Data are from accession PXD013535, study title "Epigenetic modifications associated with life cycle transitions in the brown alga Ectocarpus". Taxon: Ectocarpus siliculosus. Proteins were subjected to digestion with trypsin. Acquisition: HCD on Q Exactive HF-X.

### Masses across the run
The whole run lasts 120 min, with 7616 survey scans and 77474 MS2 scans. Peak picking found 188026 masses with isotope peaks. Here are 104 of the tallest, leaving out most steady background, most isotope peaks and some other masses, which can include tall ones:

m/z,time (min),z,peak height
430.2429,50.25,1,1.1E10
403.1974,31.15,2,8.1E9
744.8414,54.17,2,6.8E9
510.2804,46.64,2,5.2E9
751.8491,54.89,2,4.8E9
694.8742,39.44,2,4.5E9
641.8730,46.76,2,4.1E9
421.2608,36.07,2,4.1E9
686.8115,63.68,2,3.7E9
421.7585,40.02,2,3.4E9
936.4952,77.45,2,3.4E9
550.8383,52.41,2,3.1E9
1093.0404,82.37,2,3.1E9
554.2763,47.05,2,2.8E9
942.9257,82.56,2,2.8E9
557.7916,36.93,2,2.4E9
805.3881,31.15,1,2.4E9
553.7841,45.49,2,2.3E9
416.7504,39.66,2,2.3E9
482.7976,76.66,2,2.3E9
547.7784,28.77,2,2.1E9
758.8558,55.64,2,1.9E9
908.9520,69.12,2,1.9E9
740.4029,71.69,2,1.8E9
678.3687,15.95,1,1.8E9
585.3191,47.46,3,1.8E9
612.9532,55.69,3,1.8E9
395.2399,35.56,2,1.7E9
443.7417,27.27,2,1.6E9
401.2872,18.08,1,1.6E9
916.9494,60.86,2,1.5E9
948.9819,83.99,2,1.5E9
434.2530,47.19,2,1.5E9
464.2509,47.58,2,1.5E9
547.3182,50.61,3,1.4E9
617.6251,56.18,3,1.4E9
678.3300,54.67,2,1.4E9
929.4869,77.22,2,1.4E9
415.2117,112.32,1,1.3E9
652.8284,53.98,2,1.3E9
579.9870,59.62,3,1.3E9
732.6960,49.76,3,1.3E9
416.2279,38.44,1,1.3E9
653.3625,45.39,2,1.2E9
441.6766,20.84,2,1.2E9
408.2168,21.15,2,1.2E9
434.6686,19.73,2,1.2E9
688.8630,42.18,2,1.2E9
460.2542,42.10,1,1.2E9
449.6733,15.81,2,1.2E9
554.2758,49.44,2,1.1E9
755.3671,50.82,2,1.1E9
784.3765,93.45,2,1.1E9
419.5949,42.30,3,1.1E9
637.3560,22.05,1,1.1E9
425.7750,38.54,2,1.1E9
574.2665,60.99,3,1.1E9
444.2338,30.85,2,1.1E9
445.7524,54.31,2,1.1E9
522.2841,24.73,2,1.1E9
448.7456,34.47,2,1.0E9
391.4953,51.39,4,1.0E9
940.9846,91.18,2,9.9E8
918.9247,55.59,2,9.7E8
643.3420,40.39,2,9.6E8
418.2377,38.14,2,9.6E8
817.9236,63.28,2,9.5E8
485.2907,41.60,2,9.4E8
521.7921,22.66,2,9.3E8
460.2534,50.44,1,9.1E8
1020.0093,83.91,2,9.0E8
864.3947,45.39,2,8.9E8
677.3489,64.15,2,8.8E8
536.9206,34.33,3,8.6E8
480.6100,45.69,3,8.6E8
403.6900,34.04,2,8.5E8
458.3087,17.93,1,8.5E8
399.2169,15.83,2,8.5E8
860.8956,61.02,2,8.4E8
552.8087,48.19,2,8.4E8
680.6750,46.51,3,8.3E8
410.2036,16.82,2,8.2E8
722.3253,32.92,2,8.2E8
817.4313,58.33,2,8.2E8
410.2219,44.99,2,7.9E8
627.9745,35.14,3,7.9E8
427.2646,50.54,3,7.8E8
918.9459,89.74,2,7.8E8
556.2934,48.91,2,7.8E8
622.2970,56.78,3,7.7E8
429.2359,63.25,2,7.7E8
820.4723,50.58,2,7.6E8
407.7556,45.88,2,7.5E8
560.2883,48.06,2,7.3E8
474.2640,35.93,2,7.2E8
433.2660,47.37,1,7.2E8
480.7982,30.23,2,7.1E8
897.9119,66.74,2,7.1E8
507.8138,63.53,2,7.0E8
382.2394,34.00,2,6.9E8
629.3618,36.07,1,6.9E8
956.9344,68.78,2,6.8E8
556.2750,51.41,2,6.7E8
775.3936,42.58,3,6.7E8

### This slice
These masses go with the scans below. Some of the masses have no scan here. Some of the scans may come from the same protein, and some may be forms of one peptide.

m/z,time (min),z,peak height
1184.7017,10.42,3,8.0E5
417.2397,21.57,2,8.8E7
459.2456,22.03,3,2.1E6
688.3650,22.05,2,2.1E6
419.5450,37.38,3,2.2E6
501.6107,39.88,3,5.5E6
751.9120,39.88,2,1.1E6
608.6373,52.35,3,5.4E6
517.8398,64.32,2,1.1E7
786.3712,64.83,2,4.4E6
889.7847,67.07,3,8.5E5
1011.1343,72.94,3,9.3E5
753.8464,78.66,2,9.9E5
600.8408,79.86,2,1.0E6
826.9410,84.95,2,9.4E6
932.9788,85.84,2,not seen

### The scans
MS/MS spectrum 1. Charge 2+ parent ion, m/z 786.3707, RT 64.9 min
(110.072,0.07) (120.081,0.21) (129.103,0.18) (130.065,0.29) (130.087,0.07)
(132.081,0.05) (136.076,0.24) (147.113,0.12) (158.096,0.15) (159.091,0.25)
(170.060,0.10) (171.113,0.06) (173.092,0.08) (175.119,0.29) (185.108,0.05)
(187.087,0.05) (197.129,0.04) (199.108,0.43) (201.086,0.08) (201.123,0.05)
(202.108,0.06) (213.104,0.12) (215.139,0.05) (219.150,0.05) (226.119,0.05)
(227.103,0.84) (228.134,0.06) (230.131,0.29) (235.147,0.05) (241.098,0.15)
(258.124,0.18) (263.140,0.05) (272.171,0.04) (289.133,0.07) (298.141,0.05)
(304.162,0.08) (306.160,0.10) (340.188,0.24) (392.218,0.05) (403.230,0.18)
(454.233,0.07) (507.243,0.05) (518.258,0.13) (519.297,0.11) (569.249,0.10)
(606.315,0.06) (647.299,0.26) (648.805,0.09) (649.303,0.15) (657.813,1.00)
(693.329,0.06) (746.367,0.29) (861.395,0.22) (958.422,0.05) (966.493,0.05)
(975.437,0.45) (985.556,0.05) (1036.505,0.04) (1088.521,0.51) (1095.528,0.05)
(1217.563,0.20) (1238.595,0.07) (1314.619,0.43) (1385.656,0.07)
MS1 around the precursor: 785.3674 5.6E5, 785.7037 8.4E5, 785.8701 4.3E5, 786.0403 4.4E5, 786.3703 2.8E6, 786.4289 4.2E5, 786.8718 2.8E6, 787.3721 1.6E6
Top hit: WAPELNDVEDVER
Confidence in the match: very strong, 99%
Annotation: imm(W) at 159.09 | y1 at 175.12 | PE-CO internal at 199.11 | PE internal at 227.10 | LN internal at 228.13 | a2 at 230.13 | b2 at 258.12 | APE internal at 298.14 | y2 at 304.16 | PEL internal at 340.19 | y3 at 403.23 | PELN internal at 454.23 | y4 at 518.26 | y5 at 647.30 | y11-H2O²⁺ at 648.81 | y11-NH3²⁺ at 649.30 | y11²⁺ at 657.81 | y12²⁺ at 693.33 | y6 at 746.37 | y7 at 861.40 | y8 at 975.44 | y9 at 1088.52 | y10 at 1217.56 | y11 at 1314.62 | y12 at 1385.66

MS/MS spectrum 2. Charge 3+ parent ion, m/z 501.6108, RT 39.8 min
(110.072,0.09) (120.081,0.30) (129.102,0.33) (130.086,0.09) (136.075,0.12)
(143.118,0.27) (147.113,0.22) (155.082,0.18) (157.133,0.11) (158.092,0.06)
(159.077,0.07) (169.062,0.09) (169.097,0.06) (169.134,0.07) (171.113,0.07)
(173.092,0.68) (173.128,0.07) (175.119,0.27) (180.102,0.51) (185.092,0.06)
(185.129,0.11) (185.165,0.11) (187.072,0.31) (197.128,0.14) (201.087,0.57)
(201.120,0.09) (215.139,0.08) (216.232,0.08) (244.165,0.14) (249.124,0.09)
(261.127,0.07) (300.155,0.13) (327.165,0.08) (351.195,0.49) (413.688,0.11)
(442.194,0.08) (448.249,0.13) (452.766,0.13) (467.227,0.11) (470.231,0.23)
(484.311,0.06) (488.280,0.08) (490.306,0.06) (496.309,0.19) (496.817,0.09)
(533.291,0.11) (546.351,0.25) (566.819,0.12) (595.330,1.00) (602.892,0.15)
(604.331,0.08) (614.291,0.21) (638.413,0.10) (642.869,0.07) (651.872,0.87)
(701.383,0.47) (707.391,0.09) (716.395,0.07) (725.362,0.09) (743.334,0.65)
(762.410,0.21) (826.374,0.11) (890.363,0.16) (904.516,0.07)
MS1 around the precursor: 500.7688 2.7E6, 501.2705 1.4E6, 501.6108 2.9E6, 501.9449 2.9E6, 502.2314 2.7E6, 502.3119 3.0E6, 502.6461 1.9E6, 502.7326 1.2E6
Top hit: AELGEVK[Methyl]SNLSVSR
Confidence in the match: strong, 90%
Annotation: y1-NH3 at 158.09 | a2 at 173.09 | y1 at 175.12 | b2 at 201.09 | ELG internal at 300.16 | y4 at 448.25 | y8²⁺ at 452.77 | y10²⁺ at 566.82 | y11²⁺ at 595.33 | y12-H2O²⁺ at 642.87 | y12²⁺ at 651.87 | y13-H2O²⁺ at 707.39 | y13²⁺ at 716.40 | y7 at 762.41 | y8 at 904.52

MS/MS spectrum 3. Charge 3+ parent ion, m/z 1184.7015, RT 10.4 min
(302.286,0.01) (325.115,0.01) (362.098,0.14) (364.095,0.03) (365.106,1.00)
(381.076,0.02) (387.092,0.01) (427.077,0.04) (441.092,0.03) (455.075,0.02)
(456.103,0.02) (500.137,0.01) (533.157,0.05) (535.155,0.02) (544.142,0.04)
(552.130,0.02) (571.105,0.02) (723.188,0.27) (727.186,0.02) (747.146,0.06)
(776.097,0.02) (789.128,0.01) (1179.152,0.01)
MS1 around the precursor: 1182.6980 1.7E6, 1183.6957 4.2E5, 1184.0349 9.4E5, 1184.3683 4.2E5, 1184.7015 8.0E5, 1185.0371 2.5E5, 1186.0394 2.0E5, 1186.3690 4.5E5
Top hit: no peptide assigned

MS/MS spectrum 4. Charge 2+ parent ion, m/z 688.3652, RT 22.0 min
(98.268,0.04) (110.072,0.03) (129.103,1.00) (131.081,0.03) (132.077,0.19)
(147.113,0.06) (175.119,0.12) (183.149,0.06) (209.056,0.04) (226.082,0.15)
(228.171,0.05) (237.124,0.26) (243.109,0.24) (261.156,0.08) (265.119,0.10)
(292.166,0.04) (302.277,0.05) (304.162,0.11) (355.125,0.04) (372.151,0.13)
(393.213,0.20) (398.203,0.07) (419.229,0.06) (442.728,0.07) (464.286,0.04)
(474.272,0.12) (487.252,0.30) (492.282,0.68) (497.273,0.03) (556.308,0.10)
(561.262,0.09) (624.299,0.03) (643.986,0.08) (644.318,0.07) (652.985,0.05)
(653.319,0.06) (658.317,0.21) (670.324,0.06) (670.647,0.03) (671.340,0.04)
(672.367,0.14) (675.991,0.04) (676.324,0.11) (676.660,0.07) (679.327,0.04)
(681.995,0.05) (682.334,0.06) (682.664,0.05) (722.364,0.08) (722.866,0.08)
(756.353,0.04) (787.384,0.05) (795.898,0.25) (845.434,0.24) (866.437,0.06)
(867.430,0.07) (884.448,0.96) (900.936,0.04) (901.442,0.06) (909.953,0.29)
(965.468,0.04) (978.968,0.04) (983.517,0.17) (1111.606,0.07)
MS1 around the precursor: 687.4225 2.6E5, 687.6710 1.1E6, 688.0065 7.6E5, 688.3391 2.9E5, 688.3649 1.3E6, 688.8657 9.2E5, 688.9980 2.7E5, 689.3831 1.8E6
Top hit: TYKVPDGKPENK
Confidence in the match: very strong, 99%
Annotation: y1-H2O at 129.10 | y1 at 147.11 | KV internal at 228.17 | a2 at 237.12 | y2 at 261.16 | b2 at 265.12 | YK internal at 292.17 | b3 at 393.21 | PDGK internal at 398.20 | y8²⁺ at 442.73 | a4 at 464.29 | b4-H2O at 474.27 | y4 at 487.25 | b4 at 492.28 | y10²⁺ at 556.31 | PDGKPE internal at 624.30 | y6 at 672.37 | y8-H2O at 866.44 | y8 at 884.45 | y9 at 983.52 | y10 at 1111.61

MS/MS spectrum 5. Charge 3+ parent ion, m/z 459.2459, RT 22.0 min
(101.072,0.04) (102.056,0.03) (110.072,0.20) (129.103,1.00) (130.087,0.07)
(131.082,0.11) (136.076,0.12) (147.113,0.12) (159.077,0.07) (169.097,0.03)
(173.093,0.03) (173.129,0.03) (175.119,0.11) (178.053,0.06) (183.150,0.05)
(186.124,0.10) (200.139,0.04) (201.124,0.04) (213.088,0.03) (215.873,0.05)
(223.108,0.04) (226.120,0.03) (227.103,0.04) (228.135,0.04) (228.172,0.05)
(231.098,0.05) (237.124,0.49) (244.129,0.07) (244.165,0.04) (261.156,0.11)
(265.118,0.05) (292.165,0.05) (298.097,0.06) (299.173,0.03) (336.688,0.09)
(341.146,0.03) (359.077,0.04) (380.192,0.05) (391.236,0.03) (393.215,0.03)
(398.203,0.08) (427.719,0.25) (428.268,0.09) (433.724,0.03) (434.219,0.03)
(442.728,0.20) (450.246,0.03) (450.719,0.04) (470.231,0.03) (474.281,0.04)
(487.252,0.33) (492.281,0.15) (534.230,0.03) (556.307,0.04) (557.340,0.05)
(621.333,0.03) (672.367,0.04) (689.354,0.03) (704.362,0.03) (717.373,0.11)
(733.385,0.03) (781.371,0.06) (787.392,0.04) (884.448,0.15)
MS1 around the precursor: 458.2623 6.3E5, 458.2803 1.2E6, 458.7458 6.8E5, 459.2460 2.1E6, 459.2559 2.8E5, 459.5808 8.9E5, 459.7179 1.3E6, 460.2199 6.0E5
The same neutral mass as scan 4, at another charge and at about the same time. Shared peaks include scan 4's b4, y1, y2, y4, y6, y8, y8²⁺ and y10²⁺.
Top hit: TYKVPDGKPENK
Confidence in the match: very strong, 99%
Annotation: imm(E) at 102.06 | y1-H2O at 129.10 | y1-NH3 at 130.09 | y2²⁺ at 131.08 | imm(Y) at 136.08 | y1 at 147.11 | GK internal at 186.12 | PD internal at 213.09 | PE internal at 227.10 | KV internal at 228.17 | a2 at 237.12 | y4²⁺ at 244.13 | y2 at 261.16 | b2 at 265.12 | YK internal at 292.17 | y5-H2O²⁺ at 299.17 | y6²⁺ at 336.69 | PEN internal at 341.15 | YKV internal at 391.24 | b3 at 393.22 | PDGK internal at 398.20 | y8-H2O²⁺ at 433.72 | y8-NH3²⁺ at 434.22 | y8²⁺ at 442.73 | y4 at 487.25 | b4 at 492.28 | y10²⁺ at 556.31 | y6 at 672.37 | b6 at 704.36 | y7 at 787.39 | y8 at 884.45

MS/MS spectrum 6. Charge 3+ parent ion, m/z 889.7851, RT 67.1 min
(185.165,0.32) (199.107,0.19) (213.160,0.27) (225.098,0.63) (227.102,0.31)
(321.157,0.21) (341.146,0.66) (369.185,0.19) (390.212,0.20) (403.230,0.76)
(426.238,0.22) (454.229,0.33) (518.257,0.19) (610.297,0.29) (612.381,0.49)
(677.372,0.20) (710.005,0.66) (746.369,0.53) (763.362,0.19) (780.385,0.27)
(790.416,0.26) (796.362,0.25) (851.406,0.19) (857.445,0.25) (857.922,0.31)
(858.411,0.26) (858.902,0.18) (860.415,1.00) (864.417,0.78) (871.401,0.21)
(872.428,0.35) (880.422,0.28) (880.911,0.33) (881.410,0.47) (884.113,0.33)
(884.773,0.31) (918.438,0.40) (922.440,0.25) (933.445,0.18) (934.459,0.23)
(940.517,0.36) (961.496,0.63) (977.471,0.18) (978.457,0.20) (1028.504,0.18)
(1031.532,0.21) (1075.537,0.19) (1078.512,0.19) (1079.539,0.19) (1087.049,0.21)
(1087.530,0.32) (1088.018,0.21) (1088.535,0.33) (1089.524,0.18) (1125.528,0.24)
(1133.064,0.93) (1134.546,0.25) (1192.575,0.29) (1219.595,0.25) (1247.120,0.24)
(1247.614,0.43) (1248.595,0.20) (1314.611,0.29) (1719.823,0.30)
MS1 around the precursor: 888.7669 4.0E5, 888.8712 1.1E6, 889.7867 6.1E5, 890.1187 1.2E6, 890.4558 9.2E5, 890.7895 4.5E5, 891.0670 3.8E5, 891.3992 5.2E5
Against scan 1, the neutral mass is about 1095.61 Da heavier. Shared peaks include scan 1's y3, y4, y6, y9 and y11.
Top hit: VIVIDREDRWAPELNDVEDVER
Confidence in the match: strong, 90%
Annotation: a2 at 185.17 | b2 at 213.16 | y3 at 403.23 | PELN internal at 454.23 | y4 at 518.26 | b11²⁺ at 677.37 | y6 at 746.37 | b13²⁺ at 790.42 | y14²⁺ at 864.42 | precursor-NH3³⁺ at 884.11 | b8 at 940.52 | b16²⁺ at 961.50 | b18²⁺ at 1075.54 | y9 at 1088.54 | b19²⁺ at 1133.06 | y20-NH3²⁺ at 1219.60 | b21²⁺ at 1247.12 | b21²⁺ M+1 at 1247.61 | y11 at 1314.61

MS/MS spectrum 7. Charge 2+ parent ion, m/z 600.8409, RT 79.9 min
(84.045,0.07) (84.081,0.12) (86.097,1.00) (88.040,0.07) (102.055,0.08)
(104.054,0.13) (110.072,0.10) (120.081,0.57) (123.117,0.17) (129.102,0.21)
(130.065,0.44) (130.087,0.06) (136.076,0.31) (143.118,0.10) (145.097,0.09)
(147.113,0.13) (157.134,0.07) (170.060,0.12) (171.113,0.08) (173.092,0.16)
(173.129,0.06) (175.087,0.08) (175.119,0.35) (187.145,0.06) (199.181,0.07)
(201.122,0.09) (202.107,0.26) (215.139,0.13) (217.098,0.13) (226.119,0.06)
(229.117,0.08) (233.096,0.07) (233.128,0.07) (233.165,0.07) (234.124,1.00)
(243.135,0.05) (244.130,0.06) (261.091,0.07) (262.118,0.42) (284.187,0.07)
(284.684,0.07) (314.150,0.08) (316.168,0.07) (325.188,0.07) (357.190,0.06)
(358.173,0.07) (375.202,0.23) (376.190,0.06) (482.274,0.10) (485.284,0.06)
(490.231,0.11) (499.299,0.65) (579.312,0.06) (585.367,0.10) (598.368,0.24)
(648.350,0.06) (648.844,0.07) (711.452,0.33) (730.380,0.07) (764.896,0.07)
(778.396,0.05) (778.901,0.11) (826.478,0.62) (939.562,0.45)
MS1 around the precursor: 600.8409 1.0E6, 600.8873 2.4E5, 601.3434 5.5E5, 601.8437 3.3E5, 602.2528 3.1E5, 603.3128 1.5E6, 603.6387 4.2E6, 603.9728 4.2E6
Top hit: NFLDLVPQVR
Confidence in the match: very strong, 99%
Annotation: imm(Q-NH3) at 84.05 | imm(L/I) at 86.10 | imm(D) at 88.04 | imm(F) at 120.08 | y1 at 175.12 | LD-CO internal at 201.12 | PQ internal at 226.12 | LD internal at 229.12 | a2 at 234.12 | b2 at 262.12 | VPQ internal at 325.19 | b3-H2O at 357.19 | b3-NH3 at 358.17 | b3 at 375.20 | FLD internal at 376.19 | y4-NH3 at 482.27 | b4 at 490.23 | y4 at 499.30 | y5 at 598.37 | y6 at 711.45 | y7 at 826.48 | y8 at 939.56

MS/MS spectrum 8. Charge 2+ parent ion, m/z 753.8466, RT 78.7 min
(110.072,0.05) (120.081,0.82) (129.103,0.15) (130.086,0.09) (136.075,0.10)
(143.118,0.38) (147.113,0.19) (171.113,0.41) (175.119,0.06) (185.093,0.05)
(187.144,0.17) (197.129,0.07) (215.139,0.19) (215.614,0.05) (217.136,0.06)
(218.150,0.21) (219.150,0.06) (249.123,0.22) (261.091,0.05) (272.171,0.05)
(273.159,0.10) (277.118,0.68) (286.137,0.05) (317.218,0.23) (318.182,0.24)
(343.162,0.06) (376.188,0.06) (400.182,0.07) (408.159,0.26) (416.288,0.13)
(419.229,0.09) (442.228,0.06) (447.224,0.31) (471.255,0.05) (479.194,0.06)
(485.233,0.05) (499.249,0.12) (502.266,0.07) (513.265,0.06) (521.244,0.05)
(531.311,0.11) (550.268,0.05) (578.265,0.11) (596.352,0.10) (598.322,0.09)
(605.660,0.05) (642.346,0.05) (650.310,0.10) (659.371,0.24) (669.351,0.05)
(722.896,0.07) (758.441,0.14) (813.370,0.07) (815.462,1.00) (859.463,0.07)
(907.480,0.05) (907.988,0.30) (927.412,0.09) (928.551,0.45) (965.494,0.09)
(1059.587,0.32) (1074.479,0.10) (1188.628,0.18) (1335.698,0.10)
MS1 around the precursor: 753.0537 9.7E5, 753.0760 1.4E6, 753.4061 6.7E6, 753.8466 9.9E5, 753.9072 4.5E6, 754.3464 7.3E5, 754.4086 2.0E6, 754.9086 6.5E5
Top hit: GDIFFNYGC[Propionamide]FPR
Confidence in the match: very weak, 35%
Annotation: imm(F) at 120.08 | imm(Y) at 136.08 | y1 at 175.12 | y2 at 272.17 | b3 at 286.14 | y5 at 650.31 | y6 at 813.37 | y7 at 927.41 | y8 at 1074.48

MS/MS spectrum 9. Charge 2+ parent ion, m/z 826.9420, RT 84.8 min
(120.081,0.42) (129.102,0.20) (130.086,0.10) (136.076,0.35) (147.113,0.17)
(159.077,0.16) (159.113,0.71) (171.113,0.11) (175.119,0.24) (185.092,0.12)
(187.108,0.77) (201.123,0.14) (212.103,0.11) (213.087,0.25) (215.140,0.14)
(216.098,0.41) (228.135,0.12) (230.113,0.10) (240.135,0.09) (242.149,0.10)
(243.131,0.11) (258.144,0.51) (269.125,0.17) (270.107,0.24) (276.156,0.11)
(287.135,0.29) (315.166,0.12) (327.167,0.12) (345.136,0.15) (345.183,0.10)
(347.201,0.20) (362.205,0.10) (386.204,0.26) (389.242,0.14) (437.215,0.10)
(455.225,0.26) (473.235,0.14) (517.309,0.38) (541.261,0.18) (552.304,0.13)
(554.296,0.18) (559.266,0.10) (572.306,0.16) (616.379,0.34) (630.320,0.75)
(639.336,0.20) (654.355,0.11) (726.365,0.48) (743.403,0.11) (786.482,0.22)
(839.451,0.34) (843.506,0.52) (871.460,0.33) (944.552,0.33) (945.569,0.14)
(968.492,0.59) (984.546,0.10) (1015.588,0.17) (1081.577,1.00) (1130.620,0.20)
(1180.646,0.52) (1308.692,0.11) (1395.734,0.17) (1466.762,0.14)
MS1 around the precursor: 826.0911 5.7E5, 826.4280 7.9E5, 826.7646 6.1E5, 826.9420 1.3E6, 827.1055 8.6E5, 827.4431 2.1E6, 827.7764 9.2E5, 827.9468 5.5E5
Top hit: no confident match
Part of the spectrum fits: ISEQTIFVTTTQDATGGIVGITAR, charge 3, m/z 827.11; its peaks: y1 at 175.12 | b2 at 201.12 | y3 at 347.20 | y5 at 517.31 | y6 at 616.38 | y8 at 786.48 | y9 at 843.51 | y10 at 944.55 | y11 at 1015.59 | y12 at 1130.62

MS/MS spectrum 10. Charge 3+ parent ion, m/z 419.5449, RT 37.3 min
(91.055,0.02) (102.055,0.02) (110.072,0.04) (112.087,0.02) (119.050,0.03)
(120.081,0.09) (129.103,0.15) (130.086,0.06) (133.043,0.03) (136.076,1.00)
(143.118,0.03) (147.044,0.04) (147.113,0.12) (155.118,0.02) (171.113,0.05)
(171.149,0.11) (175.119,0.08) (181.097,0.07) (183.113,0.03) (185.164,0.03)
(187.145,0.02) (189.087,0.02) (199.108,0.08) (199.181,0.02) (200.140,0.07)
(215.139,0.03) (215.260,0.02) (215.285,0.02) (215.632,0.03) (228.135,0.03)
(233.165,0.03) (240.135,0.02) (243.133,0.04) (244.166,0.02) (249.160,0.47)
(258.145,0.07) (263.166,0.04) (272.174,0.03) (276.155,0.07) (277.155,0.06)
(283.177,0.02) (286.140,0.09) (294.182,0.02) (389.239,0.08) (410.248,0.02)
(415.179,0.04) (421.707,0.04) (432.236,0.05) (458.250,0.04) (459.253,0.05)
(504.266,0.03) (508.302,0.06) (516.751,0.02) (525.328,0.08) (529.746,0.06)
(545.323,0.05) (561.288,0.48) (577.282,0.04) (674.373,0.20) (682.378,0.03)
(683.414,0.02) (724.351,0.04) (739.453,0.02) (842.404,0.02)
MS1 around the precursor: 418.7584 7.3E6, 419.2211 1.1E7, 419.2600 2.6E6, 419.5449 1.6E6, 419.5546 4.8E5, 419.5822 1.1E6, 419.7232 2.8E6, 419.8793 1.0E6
Top hit: VVSEC[Carbamidomethyl]HLAWR
Confidence in the match: strong, 90%
Annotation: imm(E) at 102.06 | imm(H) at 110.07 | imm(R-NH3) at 112.09 | imm(C(cam)) at 133.04 | a2 at 171.15 | y1 at 175.12 | y6²⁺ at 421.71 | y3 at 432.24 | y8²⁺ at 529.75 | y4 at 545.32 | y5 at 682.38 | y6 at 842.40

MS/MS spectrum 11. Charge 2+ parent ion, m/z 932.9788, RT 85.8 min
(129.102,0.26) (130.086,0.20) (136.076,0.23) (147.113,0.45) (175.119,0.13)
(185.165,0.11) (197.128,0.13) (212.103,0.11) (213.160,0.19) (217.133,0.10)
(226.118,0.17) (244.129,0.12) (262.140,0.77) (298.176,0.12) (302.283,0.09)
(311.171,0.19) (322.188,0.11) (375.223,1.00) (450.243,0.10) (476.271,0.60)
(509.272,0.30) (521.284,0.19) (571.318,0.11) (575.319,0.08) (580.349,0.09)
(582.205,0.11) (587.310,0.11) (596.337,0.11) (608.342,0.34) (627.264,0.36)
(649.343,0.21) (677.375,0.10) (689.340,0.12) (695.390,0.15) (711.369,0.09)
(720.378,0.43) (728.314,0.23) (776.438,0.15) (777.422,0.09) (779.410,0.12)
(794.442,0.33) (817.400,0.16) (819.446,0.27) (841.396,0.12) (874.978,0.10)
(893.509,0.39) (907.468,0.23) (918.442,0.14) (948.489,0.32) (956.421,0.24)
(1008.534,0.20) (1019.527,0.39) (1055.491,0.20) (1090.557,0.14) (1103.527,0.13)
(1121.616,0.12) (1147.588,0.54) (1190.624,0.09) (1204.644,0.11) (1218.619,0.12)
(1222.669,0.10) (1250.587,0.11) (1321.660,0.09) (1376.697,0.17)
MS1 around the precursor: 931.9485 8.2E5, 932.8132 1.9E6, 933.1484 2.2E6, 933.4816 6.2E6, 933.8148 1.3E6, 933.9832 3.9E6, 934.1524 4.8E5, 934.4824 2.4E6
Top hit: unassigned
Part of the spectrum fits: AGPFGQLFRPDNFVFGQTGAGNNWAK, charge 3, m/z 932.79; its peaks: y1 at 147.11 | b3 at 226.12 | y6 at 689.34 | y8 at 817.40 | y9 at 918.44 | y11 at 1103.53 | y12 at 1250.59

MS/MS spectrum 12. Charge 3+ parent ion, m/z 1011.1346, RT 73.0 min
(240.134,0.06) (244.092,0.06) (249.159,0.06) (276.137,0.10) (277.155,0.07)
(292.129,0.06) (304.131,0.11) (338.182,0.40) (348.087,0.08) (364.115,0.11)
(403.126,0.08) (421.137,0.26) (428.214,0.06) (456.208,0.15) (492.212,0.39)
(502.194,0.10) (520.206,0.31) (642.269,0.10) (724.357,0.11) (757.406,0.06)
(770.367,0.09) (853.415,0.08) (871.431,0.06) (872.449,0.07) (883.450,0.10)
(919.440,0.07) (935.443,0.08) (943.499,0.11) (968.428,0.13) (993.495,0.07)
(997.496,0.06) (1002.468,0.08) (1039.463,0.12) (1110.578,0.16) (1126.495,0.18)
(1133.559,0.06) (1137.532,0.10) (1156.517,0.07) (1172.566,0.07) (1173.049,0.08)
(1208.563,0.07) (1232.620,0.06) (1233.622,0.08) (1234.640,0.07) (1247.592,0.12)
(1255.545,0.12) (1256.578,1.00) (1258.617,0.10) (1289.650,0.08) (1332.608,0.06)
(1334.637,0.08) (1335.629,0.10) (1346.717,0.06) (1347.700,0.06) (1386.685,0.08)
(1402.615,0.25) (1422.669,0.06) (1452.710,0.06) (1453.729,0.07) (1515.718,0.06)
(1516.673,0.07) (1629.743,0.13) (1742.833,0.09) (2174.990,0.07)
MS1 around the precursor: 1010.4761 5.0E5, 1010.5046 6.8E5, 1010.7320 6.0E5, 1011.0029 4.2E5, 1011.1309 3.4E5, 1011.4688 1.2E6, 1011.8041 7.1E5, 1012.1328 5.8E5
Top hit: TDM[Oxidation]GVPAASAEDKLNIFESGEEGTLDYR
Confidence in the match: very strong, 99%
Annotation: PAA internal at 240.13 | M[Oxidation]GV internal at 304.13 | y2 at 338.18 | b3 at 364.12 | b4-H2O at 403.13 | b4 at 421.14 | b5-CH4SO at 456.21 | a5 at 492.21 | b5-H2O at 502.19 | b5 at 520.21 | y6 at 724.36 | y7 at 853.42 | y17²⁺ at 993.50 | y9 at 1039.46 | y10 at 1126.50 | y21²⁺ at 1172.57 | y23-H2O²⁺ at 1247.59 | y11 at 1255.55 | y23²⁺ at 1256.58 | y25²⁺ at 1334.64 | y12 at 1402.62 | y13 at 1515.72 | b15 at 1516.67 | y14 at 1629.74 | y15 at 1742.83

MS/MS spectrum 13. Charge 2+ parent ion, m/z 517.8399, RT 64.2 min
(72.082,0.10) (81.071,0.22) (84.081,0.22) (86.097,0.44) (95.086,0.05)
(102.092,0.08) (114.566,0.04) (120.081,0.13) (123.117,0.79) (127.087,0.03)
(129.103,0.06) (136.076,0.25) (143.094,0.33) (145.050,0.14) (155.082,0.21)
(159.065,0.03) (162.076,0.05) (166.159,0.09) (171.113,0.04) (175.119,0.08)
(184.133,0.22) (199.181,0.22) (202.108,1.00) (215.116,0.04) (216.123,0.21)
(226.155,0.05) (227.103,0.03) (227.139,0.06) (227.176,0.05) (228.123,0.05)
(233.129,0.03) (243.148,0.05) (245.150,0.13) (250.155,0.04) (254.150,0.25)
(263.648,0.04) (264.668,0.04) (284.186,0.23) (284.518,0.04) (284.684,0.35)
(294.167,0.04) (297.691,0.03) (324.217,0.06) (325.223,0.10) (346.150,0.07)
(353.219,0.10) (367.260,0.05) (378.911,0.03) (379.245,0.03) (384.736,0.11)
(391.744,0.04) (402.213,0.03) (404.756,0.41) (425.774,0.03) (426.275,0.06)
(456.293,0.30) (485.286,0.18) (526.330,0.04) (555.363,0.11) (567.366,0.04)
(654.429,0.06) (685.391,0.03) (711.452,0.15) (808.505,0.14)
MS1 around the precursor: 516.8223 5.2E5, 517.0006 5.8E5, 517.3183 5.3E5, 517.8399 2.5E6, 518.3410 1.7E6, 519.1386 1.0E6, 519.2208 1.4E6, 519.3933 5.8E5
Top hit: LLPGVVPAIR
Confidence in the match: strong, 95%
Annotation: imm(V) at 72.08 | imm(L/I) at 86.10 | y1 at 175.12 | a2 at 199.18 | b2 at 227.18 | PGV internal at 254.15 | PGVV internal at 353.22 | y8²⁺ at 404.76 | y4 at 456.29 | y5 at 555.36 | y6 at 654.43 | y7 at 711.45 | y8 at 808.51

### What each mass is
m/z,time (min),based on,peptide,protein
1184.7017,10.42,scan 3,unassigned,-
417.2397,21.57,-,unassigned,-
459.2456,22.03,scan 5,TYKVPDGKPENK,inorganic diphosphatase (D8LCB9)
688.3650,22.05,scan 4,TYKVPDGKPENK,inorganic diphosphatase (D8LCB9)
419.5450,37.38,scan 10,VVSEC[Carbamidomethyl]HLAWR,inorganic diphosphatase (D8LCB9)
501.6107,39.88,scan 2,AELGEVK[Methyl]SNLSVSR,inorganic diphosphatase (D8LCB9)
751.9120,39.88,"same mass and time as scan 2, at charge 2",AELGEVK[Methyl]SNLSVSR,inorganic diphosphatase (D8LCB9)
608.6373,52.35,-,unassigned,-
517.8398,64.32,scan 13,LLPGVVPAIR,inorganic diphosphatase (D8LCB9)
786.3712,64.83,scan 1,WAPELNDVEDVER,inorganic diphosphatase (D8LCB9)
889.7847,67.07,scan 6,VIVIDREDRWAPELNDVEDVER,inorganic diphosphatase (D8LCB9)
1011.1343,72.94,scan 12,TDM[Oxidation]GVPAASAEDKLNIFESGEEGTLDYR,inorganic diphosphatase (D8LCB9)
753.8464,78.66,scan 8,GDIFFNYGC[Propionamide]FPR (only a guess),"inorganic diphosphatase (D8LCB9), if the peptide is right"
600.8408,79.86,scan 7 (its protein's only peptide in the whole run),NFLDLVPQVR,PCI domain-containing protein (D8LM81) (rests on one peptide)
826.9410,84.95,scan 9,unassigned,-
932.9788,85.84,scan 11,unassigned,-

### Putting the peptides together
- Scans 1, 2, 4, 5, 6, 10, 12 and 13: 7 peptides of inorganic diphosphatase (Esi_0100_0072, D8LCB9). These scans cover residues 12-39, 183-214, 219-230, 246-255 and 261-274 of its 320 residues. Scan 8 may belong here too.